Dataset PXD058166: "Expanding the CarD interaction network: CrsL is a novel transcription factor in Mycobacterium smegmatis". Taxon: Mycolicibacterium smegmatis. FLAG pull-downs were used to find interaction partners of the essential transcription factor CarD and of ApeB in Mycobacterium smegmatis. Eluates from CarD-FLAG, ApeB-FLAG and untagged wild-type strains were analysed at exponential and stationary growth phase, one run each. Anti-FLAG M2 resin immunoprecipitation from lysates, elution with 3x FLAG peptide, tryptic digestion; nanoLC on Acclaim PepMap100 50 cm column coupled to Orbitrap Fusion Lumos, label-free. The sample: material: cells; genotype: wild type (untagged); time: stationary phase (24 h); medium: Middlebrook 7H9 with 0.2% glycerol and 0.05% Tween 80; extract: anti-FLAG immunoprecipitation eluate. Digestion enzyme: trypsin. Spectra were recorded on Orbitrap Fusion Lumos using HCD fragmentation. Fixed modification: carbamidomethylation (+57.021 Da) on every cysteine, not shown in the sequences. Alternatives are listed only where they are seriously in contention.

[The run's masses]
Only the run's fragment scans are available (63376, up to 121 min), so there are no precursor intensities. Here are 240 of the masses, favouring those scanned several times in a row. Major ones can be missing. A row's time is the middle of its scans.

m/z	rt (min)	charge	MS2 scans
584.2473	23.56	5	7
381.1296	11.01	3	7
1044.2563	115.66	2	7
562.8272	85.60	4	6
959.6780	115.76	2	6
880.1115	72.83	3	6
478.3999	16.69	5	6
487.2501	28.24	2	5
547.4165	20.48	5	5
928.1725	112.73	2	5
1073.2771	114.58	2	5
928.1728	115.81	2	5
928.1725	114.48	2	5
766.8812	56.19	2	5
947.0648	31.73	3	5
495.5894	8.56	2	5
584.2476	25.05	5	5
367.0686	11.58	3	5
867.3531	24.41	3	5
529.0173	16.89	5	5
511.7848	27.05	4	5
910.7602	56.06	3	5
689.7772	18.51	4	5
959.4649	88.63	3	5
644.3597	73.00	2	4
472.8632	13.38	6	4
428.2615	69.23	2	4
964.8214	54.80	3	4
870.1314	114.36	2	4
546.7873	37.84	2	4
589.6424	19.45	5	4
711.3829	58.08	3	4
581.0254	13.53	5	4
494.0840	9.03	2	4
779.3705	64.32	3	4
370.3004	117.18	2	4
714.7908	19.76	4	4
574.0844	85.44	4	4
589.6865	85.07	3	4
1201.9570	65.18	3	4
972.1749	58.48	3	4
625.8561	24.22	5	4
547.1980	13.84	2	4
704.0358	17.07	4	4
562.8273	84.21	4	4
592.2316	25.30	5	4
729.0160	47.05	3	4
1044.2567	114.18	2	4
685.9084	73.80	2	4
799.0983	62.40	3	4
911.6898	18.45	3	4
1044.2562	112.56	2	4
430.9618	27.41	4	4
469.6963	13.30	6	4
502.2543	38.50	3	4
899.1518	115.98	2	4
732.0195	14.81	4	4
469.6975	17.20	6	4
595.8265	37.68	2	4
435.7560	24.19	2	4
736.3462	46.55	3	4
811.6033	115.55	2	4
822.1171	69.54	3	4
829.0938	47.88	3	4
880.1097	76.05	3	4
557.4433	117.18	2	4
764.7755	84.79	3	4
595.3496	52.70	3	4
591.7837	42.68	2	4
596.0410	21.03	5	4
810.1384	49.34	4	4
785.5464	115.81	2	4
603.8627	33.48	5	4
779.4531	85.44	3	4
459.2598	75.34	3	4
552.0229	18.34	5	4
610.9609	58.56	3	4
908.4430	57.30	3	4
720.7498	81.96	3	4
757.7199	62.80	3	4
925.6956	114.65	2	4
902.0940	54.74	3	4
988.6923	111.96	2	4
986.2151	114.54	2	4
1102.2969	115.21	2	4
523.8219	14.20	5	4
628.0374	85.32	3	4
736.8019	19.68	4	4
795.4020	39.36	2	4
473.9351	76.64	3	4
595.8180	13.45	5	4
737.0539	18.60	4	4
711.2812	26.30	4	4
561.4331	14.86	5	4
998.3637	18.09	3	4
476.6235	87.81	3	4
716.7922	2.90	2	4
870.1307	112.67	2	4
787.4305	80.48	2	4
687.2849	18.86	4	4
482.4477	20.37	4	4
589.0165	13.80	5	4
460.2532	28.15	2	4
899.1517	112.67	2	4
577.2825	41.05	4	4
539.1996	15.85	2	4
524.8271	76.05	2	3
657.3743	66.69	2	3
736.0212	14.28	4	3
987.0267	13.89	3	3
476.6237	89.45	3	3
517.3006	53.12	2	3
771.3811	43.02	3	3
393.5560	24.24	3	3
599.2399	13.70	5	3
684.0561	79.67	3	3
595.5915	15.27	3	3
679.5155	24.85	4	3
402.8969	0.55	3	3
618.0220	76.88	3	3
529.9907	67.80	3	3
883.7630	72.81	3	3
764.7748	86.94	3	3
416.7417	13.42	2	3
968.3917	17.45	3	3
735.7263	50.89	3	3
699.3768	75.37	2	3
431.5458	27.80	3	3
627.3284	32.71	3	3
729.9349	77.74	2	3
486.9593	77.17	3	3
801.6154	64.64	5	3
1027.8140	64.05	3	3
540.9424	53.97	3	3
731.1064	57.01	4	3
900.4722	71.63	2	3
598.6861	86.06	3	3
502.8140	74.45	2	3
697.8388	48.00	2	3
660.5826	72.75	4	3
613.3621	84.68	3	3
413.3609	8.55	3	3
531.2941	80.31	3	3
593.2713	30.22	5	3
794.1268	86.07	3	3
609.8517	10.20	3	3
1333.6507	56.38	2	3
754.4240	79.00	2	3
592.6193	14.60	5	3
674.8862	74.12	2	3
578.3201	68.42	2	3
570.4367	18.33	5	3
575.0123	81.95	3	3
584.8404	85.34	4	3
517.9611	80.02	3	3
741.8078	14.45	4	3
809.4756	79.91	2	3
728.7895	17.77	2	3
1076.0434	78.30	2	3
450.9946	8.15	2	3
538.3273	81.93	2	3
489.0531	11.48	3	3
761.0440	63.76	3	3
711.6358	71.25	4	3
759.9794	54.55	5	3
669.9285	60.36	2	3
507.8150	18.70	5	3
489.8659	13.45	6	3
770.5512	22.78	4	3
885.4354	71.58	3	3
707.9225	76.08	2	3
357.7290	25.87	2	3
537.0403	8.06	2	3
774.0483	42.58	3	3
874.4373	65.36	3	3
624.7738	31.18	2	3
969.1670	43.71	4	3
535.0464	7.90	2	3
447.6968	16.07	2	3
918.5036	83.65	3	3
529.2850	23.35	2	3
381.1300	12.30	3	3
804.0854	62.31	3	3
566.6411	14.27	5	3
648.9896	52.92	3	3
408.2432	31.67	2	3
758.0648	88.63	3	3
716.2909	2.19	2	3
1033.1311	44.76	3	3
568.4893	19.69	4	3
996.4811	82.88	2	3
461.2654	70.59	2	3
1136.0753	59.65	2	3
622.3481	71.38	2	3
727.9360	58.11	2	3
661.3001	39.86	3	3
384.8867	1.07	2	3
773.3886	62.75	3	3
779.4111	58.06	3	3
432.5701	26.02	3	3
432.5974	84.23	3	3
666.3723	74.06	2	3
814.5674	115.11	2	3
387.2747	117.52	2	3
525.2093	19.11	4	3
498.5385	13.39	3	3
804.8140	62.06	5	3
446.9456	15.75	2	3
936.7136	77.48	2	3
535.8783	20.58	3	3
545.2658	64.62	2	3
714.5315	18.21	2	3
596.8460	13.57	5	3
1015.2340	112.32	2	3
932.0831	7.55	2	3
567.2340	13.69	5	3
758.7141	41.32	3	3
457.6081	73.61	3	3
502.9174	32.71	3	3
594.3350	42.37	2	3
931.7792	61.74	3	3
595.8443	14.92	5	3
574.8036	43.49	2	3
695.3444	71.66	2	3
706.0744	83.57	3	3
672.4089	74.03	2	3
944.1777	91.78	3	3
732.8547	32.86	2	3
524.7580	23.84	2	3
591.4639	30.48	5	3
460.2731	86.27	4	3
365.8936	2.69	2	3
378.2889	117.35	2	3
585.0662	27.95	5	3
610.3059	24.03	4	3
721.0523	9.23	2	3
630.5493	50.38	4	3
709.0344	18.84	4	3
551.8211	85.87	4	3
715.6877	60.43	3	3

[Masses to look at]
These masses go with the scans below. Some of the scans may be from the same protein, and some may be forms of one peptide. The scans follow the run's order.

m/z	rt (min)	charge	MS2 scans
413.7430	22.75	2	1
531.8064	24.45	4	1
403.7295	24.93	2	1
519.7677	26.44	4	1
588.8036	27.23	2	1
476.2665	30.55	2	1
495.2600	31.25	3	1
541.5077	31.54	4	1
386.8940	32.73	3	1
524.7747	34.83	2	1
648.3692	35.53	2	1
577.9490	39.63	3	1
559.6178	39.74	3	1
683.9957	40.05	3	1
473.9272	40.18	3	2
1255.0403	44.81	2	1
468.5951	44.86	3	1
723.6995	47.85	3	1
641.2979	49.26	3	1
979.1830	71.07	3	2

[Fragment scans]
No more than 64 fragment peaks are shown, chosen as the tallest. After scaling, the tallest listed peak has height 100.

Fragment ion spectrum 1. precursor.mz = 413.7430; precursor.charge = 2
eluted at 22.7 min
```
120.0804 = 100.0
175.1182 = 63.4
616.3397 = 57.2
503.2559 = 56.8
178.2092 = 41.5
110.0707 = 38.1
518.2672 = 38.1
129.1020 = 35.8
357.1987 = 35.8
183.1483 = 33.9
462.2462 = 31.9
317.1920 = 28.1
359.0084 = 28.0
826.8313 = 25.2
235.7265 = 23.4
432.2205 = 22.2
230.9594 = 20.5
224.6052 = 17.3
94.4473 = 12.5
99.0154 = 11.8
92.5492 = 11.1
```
Proposed peptides:
1. LPLADAAR (0.99)
What each peak is:
175.1182  y1
317.1920  y3
432.2205  y4
503.2559  y5
616.3397  y6
357.1987  y7++
183.1483  a2

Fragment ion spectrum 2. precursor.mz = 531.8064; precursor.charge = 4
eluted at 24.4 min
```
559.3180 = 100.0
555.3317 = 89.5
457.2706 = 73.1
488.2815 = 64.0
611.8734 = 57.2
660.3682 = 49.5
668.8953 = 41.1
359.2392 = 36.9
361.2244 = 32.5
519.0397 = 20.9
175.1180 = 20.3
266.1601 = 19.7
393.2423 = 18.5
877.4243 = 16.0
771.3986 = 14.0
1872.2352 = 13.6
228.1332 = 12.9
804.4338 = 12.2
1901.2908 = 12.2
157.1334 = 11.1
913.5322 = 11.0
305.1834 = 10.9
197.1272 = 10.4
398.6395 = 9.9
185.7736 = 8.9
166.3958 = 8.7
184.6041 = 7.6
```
Proposed peptides:
1. HKVAVLHQPVLNQTAEAIR (0.99)
What each peak is:
175.1180  y1
359.2392  y3
488.2815  y4
559.3180  y5
660.3682  y6
266.1601  b2
393.2423  b7++
913.5322  b8
457.2706  b8++
305.1834  b8+++
555.3317  b10++
611.8734  b11++
668.8953  b12++
771.3986  y7-NH3
197.1272  int(PV)
228.1332  int(LN)

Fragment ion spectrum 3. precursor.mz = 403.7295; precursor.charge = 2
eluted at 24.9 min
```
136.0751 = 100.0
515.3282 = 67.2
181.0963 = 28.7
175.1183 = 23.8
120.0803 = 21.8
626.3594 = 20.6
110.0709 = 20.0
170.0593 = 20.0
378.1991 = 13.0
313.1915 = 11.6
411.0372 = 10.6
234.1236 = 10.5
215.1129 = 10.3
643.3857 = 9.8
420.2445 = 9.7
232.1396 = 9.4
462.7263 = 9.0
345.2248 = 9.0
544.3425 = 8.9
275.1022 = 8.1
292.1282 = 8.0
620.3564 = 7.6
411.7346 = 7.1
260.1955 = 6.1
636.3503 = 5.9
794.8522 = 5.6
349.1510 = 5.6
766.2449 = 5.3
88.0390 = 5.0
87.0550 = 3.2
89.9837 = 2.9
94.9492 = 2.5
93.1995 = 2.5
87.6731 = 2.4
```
Proposed peptides: unknown

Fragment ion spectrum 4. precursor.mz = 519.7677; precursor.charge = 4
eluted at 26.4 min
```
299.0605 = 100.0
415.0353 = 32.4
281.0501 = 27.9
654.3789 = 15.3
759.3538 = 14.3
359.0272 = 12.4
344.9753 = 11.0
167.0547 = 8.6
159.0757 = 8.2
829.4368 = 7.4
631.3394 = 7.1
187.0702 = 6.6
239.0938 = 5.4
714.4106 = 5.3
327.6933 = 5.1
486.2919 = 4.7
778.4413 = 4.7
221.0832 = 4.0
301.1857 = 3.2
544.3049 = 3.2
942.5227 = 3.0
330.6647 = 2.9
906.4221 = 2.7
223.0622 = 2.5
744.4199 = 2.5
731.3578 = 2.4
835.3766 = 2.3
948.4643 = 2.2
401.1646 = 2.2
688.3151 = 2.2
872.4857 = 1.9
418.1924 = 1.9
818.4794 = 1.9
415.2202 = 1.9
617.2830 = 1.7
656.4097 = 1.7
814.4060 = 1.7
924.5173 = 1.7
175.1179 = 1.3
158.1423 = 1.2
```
Proposed peptides:
1. DAAAQHQQNGLLDGLDKPGK (0.90)
What each peak is:
301.1857  y3
544.3049  y5
714.4106  y7
829.4368  y8
415.2202  y8++
942.5227  y9
187.0702  b2
924.5173  y9-H2O
159.0757  a2
Probably co-isolated: CRVNSAAFPAPIEK (3+), giving y4 486.2919, b5 617.2830, y6 654.3789, b6 688.3151, b7 759.3538, y8 872.4857, b8 906.4221

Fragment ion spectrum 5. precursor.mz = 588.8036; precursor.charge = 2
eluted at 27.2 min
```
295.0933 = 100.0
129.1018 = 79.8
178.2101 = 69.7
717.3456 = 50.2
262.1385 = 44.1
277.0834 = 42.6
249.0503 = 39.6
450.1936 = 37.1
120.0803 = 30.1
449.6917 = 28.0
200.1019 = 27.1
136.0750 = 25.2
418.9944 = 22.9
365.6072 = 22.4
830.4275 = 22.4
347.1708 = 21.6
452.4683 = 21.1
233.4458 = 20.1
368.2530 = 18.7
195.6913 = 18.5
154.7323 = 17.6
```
Proposed peptides:
1. AQFLTASEPGR (0.90)
What each peak is:
717.3456  y7
830.4275  y8
200.1019  b2
347.1708  b3
120.0803  Imm-F

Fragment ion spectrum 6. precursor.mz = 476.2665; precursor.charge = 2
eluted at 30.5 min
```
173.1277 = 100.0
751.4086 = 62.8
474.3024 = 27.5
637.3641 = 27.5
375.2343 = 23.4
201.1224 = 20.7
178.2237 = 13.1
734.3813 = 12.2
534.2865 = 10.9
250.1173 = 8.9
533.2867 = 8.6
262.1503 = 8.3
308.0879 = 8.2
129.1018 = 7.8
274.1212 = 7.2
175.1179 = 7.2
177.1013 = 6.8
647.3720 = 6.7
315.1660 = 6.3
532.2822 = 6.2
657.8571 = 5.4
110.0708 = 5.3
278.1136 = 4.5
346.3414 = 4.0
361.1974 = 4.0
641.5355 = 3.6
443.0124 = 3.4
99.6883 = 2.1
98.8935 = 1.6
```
Proposed peptides:
1. SLNYVLSR (0.99)
What each peak is:
175.1179  y1
262.1503  y2
375.2343  y3
474.3024  y4
637.3641  y5
751.4086  y6
201.1224  b2
315.1660  b3
734.3813  y6-NH3
173.1277  a2
250.1173  int(NY-CO)
278.1136  int(NY)

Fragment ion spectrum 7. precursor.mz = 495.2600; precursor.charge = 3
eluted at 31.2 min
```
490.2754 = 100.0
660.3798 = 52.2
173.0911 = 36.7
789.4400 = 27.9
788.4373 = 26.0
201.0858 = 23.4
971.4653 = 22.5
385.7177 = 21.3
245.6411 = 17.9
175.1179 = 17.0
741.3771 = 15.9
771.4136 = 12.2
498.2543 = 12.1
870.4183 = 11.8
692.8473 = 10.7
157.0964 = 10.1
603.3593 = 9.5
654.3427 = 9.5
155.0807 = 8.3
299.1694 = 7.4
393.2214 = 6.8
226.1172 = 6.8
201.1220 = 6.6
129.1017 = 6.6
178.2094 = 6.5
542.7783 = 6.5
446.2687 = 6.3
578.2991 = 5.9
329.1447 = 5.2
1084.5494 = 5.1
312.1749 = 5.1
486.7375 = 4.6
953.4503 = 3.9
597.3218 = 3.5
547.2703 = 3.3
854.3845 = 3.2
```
Proposed peptides:
1. VGATALTESGVWHR (0.99)
What each peak is:
175.1179  y1
312.1749  y2
498.2543  y3
597.3218  y4
654.3427  y5
741.3771  y6
870.4183  y7
971.4653  y8
1084.5494  y9
542.7783  y9++
578.2991  y10++
692.8473  y13++
157.0964  b2
953.4503  y8-H2O
129.1017  a2
Probably co-isolated: AEQGLPFAR (2+), giving b2 201.0858, b3 329.1447, y3 393.2214, y4 490.2754, y5 603.3593, y6 660.3798, y7 788.4373

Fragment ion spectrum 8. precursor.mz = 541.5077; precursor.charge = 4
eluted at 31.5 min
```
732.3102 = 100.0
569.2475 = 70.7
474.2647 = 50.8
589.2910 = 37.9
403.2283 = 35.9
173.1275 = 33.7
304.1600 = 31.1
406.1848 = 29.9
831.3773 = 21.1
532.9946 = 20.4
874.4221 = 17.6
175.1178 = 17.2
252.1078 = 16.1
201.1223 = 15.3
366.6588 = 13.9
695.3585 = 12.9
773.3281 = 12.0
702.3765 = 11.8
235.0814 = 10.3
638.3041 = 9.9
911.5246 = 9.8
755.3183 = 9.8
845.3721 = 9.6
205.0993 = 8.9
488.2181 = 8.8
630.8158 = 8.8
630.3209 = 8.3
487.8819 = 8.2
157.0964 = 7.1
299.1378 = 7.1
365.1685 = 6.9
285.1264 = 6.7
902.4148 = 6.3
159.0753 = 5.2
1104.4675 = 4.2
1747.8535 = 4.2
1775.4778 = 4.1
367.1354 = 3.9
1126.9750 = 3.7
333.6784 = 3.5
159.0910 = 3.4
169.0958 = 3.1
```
Proposed peptides:
1. NHDKDFEQFKGDLDAVER (0.99)
What each peak is:
175.1178  y1
304.1600  y2
403.2283  y3
474.2647  y4
589.2910  y5
702.3765  y6
874.4221  y8
252.1078  b2
367.1354  b3
487.8819  b12+++
845.3721  b14++
630.3209  y11-H2O++
630.8158  y11-NH3++
235.0814  b2-NH3
488.2181  b12+++ isotope
Probably co-isolated: SLTSEDSAVYYCAR (3+), giving b2 201.1223, y3 406.1848, y4 569.2475, y5 732.3102, y6 831.3773, y7 902.4148, y9 1104.4675

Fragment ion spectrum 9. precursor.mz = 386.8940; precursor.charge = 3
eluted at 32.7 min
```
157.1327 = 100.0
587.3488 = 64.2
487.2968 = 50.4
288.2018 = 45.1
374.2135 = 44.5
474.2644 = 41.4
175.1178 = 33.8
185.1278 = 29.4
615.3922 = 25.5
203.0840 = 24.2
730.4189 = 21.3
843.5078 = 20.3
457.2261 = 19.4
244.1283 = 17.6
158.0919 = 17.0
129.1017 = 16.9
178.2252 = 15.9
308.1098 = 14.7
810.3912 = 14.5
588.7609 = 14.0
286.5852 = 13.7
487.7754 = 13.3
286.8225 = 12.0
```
Proposed peptides:
1. IAMLDKIAAGR (0.99)
What each peak is:
175.1178  y1
374.2135  y4
487.2968  y5
615.3922  y6
730.4189  y7
843.5078  y8
487.7754  y9++
185.1278  b2
158.0919  y1-NH3
157.1327  a2
203.0840  int(AM)
244.1283  int(DK)

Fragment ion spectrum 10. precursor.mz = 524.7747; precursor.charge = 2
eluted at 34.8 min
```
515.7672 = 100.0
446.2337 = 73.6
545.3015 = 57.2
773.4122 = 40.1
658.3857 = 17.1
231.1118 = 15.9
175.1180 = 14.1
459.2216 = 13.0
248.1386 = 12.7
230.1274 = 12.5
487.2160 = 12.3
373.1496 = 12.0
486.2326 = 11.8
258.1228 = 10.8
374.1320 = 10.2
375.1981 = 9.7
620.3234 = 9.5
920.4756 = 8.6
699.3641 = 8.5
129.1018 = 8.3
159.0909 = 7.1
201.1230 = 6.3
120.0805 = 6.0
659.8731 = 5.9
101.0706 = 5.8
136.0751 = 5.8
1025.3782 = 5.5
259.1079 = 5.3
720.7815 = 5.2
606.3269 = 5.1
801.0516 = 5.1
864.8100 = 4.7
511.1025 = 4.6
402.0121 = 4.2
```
Proposed peptides:
1. QFDLVAAER (0.99)
What each peak is:
175.1180  y1
375.1981  y3
446.2337  y4
545.3015  y5
658.3857  y6
773.4122  y7
920.4756  y8
258.1228  b2-H2O
259.1079  b2-NH3
373.1496  b3-H2O
374.1320  b3-NH3
486.2326  b4-H2O
487.2160  b4-NH3
101.0706  a1
248.1386  a2
515.7672  precursor-H2O++
120.0805  Imm-F

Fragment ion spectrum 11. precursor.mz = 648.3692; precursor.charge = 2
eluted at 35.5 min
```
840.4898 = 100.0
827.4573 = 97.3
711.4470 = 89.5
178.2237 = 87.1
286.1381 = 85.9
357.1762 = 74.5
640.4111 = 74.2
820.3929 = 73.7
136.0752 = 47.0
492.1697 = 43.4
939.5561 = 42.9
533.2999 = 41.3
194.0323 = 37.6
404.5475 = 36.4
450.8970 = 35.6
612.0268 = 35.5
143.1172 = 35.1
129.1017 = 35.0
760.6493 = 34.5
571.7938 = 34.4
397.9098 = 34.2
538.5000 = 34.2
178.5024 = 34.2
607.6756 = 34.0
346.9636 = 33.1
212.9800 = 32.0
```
Proposed peptides:
1. VADAVEAGPVVIR (0.90)
What each peak is:
640.4111  y6
711.4470  y7
840.4898  y8
939.5561  y9
286.1381  b3
357.1762  b4
143.1172  a2

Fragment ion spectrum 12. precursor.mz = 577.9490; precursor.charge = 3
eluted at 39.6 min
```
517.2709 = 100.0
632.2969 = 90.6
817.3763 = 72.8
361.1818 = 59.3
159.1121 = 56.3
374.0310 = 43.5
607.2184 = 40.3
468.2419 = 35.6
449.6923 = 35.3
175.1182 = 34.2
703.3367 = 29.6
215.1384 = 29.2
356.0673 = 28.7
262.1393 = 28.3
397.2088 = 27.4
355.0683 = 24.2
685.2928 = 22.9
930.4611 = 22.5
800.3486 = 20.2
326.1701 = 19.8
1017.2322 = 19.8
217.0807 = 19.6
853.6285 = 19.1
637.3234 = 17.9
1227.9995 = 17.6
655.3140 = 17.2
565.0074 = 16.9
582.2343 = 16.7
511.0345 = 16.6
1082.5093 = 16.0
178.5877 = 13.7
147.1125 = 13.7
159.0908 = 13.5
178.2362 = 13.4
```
Proposed peptides:
1. ELTAACGVLNADGVADR (0.90)
What each peak is:
175.1182  y1
361.1818  y3
517.2709  y5
632.2969  y6
703.3367  y7
817.3763  y8
930.4611  y9
800.3486  y8-NH3
326.1701  b3-H2O
397.2088  b4-H2O
468.2419  b5-H2O
685.2928  b7-H2O
215.1384  a2

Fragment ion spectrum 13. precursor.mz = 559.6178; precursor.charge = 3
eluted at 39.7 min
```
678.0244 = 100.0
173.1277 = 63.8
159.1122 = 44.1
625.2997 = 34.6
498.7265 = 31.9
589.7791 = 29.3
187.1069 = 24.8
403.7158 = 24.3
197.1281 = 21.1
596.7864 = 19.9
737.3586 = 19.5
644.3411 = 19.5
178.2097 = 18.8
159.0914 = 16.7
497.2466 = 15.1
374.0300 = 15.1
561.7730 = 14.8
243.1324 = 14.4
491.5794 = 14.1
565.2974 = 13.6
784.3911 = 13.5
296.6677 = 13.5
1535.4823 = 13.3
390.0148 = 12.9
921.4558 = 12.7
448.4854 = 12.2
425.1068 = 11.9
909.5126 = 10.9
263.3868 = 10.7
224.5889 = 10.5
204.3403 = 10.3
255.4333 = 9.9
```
Proposed peptides:
1. SVQIAGAEHFADIYR (0.90)
What each peak is:
784.3911  y6
921.4558  y7
589.7791  y10++
625.2997  y11++
187.1069  b2
737.3586  y13-NH3++
159.1122  a2

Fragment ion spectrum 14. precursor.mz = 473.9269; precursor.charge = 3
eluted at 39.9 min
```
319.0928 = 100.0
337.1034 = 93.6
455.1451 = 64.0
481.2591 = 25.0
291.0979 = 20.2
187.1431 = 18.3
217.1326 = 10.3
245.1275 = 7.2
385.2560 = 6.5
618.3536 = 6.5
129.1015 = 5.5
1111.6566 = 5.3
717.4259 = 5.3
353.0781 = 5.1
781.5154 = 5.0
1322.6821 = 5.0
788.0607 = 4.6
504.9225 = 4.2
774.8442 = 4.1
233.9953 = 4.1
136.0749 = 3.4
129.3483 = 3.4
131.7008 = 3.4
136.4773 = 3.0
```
Proposed peptides:
1. TLPFPM[+15.9949]VSDLKR (0.90)
What each peak is:
618.3536  y5
717.4259  y6
481.2591  y8++
187.1431  a2

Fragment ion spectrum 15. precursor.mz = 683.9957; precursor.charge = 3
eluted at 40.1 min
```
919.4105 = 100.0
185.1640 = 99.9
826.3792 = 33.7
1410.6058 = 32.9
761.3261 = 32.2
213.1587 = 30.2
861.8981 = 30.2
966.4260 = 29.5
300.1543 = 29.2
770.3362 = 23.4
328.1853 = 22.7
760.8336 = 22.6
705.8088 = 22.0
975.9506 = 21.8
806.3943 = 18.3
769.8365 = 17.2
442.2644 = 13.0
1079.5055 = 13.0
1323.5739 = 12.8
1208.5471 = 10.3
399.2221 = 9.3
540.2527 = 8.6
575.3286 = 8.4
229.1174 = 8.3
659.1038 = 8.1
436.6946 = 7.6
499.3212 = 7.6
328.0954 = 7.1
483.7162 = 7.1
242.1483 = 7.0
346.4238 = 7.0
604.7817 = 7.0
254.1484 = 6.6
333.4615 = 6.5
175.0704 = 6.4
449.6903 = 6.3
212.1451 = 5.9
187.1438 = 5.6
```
Proposed peptides:
1. VLDALQSDELCACNWKK (0.99)
What each peak is:
575.3286  y4
806.3943  y6
966.4260  y7
483.7162  y7++
1079.5055  y8
540.2527  y8++
1208.5471  y9
604.7817  y9++
1323.5739  y10
1410.6058  y11
705.8088  y11++
769.8365  y12++
826.3792  y13++
861.8981  y14++
919.4105  y15++
975.9506  y16++
213.1587  b2
328.1853  b3
399.2221  b4
760.8336  y12-H2O++
761.3261  y12-NH3++
185.1640  a2
229.1174  int(LD)
242.1483  int(LQ)
300.1543  int(LDA)
770.3362  y12++ isotope

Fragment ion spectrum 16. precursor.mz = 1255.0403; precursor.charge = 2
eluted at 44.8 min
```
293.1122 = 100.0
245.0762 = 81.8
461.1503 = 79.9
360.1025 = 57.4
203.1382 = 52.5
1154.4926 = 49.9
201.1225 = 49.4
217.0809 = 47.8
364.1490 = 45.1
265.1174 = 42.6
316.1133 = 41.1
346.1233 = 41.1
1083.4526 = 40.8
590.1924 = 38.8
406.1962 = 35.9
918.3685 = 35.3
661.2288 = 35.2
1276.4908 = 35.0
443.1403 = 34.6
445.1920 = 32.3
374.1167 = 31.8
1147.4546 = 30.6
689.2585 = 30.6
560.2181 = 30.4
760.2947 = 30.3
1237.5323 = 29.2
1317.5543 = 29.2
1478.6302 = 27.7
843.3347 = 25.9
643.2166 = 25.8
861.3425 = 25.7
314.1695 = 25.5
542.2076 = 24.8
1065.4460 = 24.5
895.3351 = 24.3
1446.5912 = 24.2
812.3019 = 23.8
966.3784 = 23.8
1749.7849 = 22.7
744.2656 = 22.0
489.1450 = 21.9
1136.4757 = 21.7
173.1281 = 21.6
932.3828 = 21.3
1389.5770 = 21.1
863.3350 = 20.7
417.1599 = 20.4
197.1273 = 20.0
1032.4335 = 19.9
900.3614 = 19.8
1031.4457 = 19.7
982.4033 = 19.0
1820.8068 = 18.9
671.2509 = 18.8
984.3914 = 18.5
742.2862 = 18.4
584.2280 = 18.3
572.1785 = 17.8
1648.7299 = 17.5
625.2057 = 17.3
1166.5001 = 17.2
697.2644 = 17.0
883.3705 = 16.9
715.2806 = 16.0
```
Proposed peptides:
1. VTDEDEATGIDETEHAETAYELA (0.90)
What each peak is:
203.1382  y2
1478.6302  y13
1648.7299  y15
1749.7849  y16
1820.8068  y17
201.1225  b2
445.1920  b4
560.2181  b5
689.2585  b6
760.2947  b7
861.3425  b8
918.3685  b9
1031.4457  b10
314.1695  y3-H2O
542.2076  b5-H2O
671.2509  b6-H2O
742.2862  b7-H2O
843.3347  b8-H2O
900.3614  b9-H2O
173.1281  a2
316.1133  int(DEA)
346.1233  int(TDE)
360.1025  int(DED)
364.1490  int(AYE)
374.1167  int(EDE)
406.1962  int(YEL)
417.1599  int(DEAT)
461.1503  int(TDED)
489.1450  int(DEDE)

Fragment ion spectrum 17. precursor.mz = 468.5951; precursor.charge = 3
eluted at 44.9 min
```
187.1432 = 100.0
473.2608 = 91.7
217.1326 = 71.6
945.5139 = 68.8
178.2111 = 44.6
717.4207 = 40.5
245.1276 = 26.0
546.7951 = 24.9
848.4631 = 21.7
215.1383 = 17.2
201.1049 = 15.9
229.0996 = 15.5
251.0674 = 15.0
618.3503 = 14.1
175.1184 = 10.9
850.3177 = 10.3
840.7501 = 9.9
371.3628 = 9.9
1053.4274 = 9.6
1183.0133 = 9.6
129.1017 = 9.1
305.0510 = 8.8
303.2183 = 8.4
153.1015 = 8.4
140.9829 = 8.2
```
Compared with scan 14, the neutral mass is about 16.00 Da lighter. Recurring here: that scan's y5 and y6. Moved by the same mass, divided by the ion's charge: that scan's y8++ to 473.2608.
Proposed peptides:
1. TLPFPMVSDLKR (0.99)
What each peak is:
175.1184  y1
618.3503  y5
717.4207  y6
848.4631  y7
945.5139  y8
473.2608  y8++
546.7951  y9++
215.1383  b2
187.1432  a2
201.1049  int(PM-CO)
217.1326  int(PF-CO)
229.0996  int(PM)
245.1276  int(PF)

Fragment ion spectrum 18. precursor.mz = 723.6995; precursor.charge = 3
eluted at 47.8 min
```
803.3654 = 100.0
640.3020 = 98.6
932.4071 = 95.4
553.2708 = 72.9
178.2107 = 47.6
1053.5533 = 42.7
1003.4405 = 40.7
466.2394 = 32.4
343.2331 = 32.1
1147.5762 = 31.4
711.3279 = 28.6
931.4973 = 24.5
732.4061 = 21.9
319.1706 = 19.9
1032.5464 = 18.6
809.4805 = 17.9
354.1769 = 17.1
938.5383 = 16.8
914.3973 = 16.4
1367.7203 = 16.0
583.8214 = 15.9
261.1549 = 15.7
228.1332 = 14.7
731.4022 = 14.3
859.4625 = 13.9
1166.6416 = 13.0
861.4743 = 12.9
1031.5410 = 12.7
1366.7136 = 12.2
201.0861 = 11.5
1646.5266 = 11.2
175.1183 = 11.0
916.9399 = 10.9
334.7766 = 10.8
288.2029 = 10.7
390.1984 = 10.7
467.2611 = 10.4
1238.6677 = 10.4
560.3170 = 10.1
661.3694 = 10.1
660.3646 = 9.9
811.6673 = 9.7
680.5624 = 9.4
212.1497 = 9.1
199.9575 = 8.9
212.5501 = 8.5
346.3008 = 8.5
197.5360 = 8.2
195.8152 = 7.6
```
Proposed peptides:
1. KLTPQQLEDLAEYSSFSGR (0.99)
What each peak is:
175.1183  y1
319.1706  y3
466.2394  y4
553.2708  y5
640.3020  y6
803.3654  y7
932.4071  y8
1003.4405  y9
343.2331  b3
809.4805  b7
1053.5533  b9
1166.6416  b10
583.8214  b10++
1366.7136  b12
914.3973  y8-H2O
201.0861  int(AE)
354.1769  int(PQQ)
467.2611  int(PQQL)
711.3279  int(PQQLED)
1367.7203  b12 isotope

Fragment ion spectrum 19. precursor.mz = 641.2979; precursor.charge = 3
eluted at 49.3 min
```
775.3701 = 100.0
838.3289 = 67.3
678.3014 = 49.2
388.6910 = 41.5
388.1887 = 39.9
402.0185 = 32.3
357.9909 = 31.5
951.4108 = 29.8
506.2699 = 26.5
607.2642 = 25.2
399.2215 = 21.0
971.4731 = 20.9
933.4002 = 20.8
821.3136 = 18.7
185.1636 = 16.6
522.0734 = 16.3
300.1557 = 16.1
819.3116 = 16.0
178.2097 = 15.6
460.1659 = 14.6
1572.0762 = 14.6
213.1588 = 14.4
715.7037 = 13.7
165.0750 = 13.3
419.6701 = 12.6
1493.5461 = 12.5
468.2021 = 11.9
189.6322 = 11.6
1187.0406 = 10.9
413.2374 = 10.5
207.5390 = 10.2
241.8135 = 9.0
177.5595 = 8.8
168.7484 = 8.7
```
Against scan 15, this peptide measures about 128.09 Da lighter. Shared peaks include scan 15's b2 and b4. Moved by the same mass, divided by the ion's charge: that scan's y6 to 678.3014 (y5 here), y7 to 838.3289 (y6 here), y7++ to 419.6701 (y6++ here), y8 to 951.4108 (y7 here).
Proposed peptides:
1. VLDALQSDELCACNWK (0.90)
What each peak is:
607.2642  y4
678.3014  y5
838.3289  y6
419.6701  y6++
951.4108  y7
213.1588  b2
399.2215  b4
971.4731  b9
821.3136  y6-NH3
185.1636  a2
300.1557  int(LDA)
413.2374  int(LDAL)
460.1659  int(QSDE)

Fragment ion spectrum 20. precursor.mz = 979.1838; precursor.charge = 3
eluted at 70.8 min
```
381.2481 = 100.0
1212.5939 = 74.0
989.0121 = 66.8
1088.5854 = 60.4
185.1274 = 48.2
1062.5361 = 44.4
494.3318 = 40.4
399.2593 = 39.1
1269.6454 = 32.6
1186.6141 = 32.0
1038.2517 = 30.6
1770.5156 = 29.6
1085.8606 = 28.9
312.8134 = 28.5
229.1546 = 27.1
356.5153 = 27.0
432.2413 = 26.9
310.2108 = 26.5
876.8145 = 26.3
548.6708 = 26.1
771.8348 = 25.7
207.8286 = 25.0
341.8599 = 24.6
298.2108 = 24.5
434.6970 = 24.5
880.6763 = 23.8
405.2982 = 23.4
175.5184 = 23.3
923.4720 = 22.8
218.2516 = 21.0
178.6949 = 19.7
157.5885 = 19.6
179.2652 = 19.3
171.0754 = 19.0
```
Proposed peptides:
1. ALLTIGDQFPEYDLTAVVGGDLSKVDAK (0.90)
What each peak is:
432.2413  y4
1088.5854  y11
989.0121  y19++
1062.5361  y20++
1212.5939  y23++
185.1274  b2
298.2108  b3
399.2593  b4
381.2481  b4-H2O
494.3318  b5-H2O

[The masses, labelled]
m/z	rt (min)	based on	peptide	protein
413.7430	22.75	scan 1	LPLADAAR	Transcriptional regulator (I7G144)
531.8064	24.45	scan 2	HKVAVLHQPVLNQTAEAIR	aroB
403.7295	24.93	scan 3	no label	-
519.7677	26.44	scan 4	DAAAQHQQNGLLDGLDKPGK	Transmembrane protein (A4ZHS5)
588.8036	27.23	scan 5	AQFLTASEPGR	Transcriptional regulator (I7G144)
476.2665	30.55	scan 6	SLNYVLSR	Uncharacterized protein (I7GG54)
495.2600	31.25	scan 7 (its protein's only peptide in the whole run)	VGATALTESGVWHR	Mmpl (I7FWY3) (rests on one peptide)
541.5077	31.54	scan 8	NHDKDFEQFKGDLDAVER	Transmembrane protein (A4ZHS5)
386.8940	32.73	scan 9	IAMLDKIAAGR	Uncharacterized protein (I7GG54)
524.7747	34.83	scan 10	QFDLVAAER	Uncharacterized protein (I7GG54)
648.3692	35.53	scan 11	VADAVEAGPVVIR	Transcriptional regulator (I7G144)
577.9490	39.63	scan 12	ELTAACGVLNADGVADR	MSMEG_4891
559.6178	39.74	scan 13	SVQIAGAEHFADIYR	Transcriptional regulator (I7G144)
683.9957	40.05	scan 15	VLDALQSDELCACNWKK	MSMEG_4891
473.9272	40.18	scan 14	TLPFPM[+15.9949]VSDLKR	MSMEG_4891
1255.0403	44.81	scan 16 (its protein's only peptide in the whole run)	VTDEDEATGIDETEHAETAYELA	amt (rests on one peptide)
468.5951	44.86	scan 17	TLPFPMVSDLKR	MSMEG_4891
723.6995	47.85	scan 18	KLTPQQLEDLAEYSSFSGR	Uncharacterized protein (I7GG54)
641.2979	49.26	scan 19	VLDALQSDELCACNWK	MSMEG_4891
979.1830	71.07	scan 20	ALLTIGDQFPEYDLTAVVGGDLSKVDAK	MSMEG_4891

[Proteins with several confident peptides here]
- Scans 1, 5, 11 and 13: 4 peptides of Transcriptional regulator (MSMEI_2933, I7G144). These scans cover residues 21-31, 144-158, 387-399 and 478-485 of its 578 residues.
- Scans 4 and 8: 2 peptides of Transmembrane protein (MSMEG2732, A4ZHS5). These scans cover residues 8-25 and 175-194 of its 211 residues.
- Scans 6, 9, 10 and 18: 4 peptides of Uncharacterized protein (MSMEI_6610, I7GG54). These scans cover residues 133-141, 270-288, 307-314 and 436-446 of its 466 residues.
- Scans 12, 14, 15, 17, 19 and 20: 5 peptides of Alkyl hydroperoxide reductase C (MSMEG_4891, A0R1V9). These scans cover residues 2-29, 105-133 and 164-180 of its 195 residues.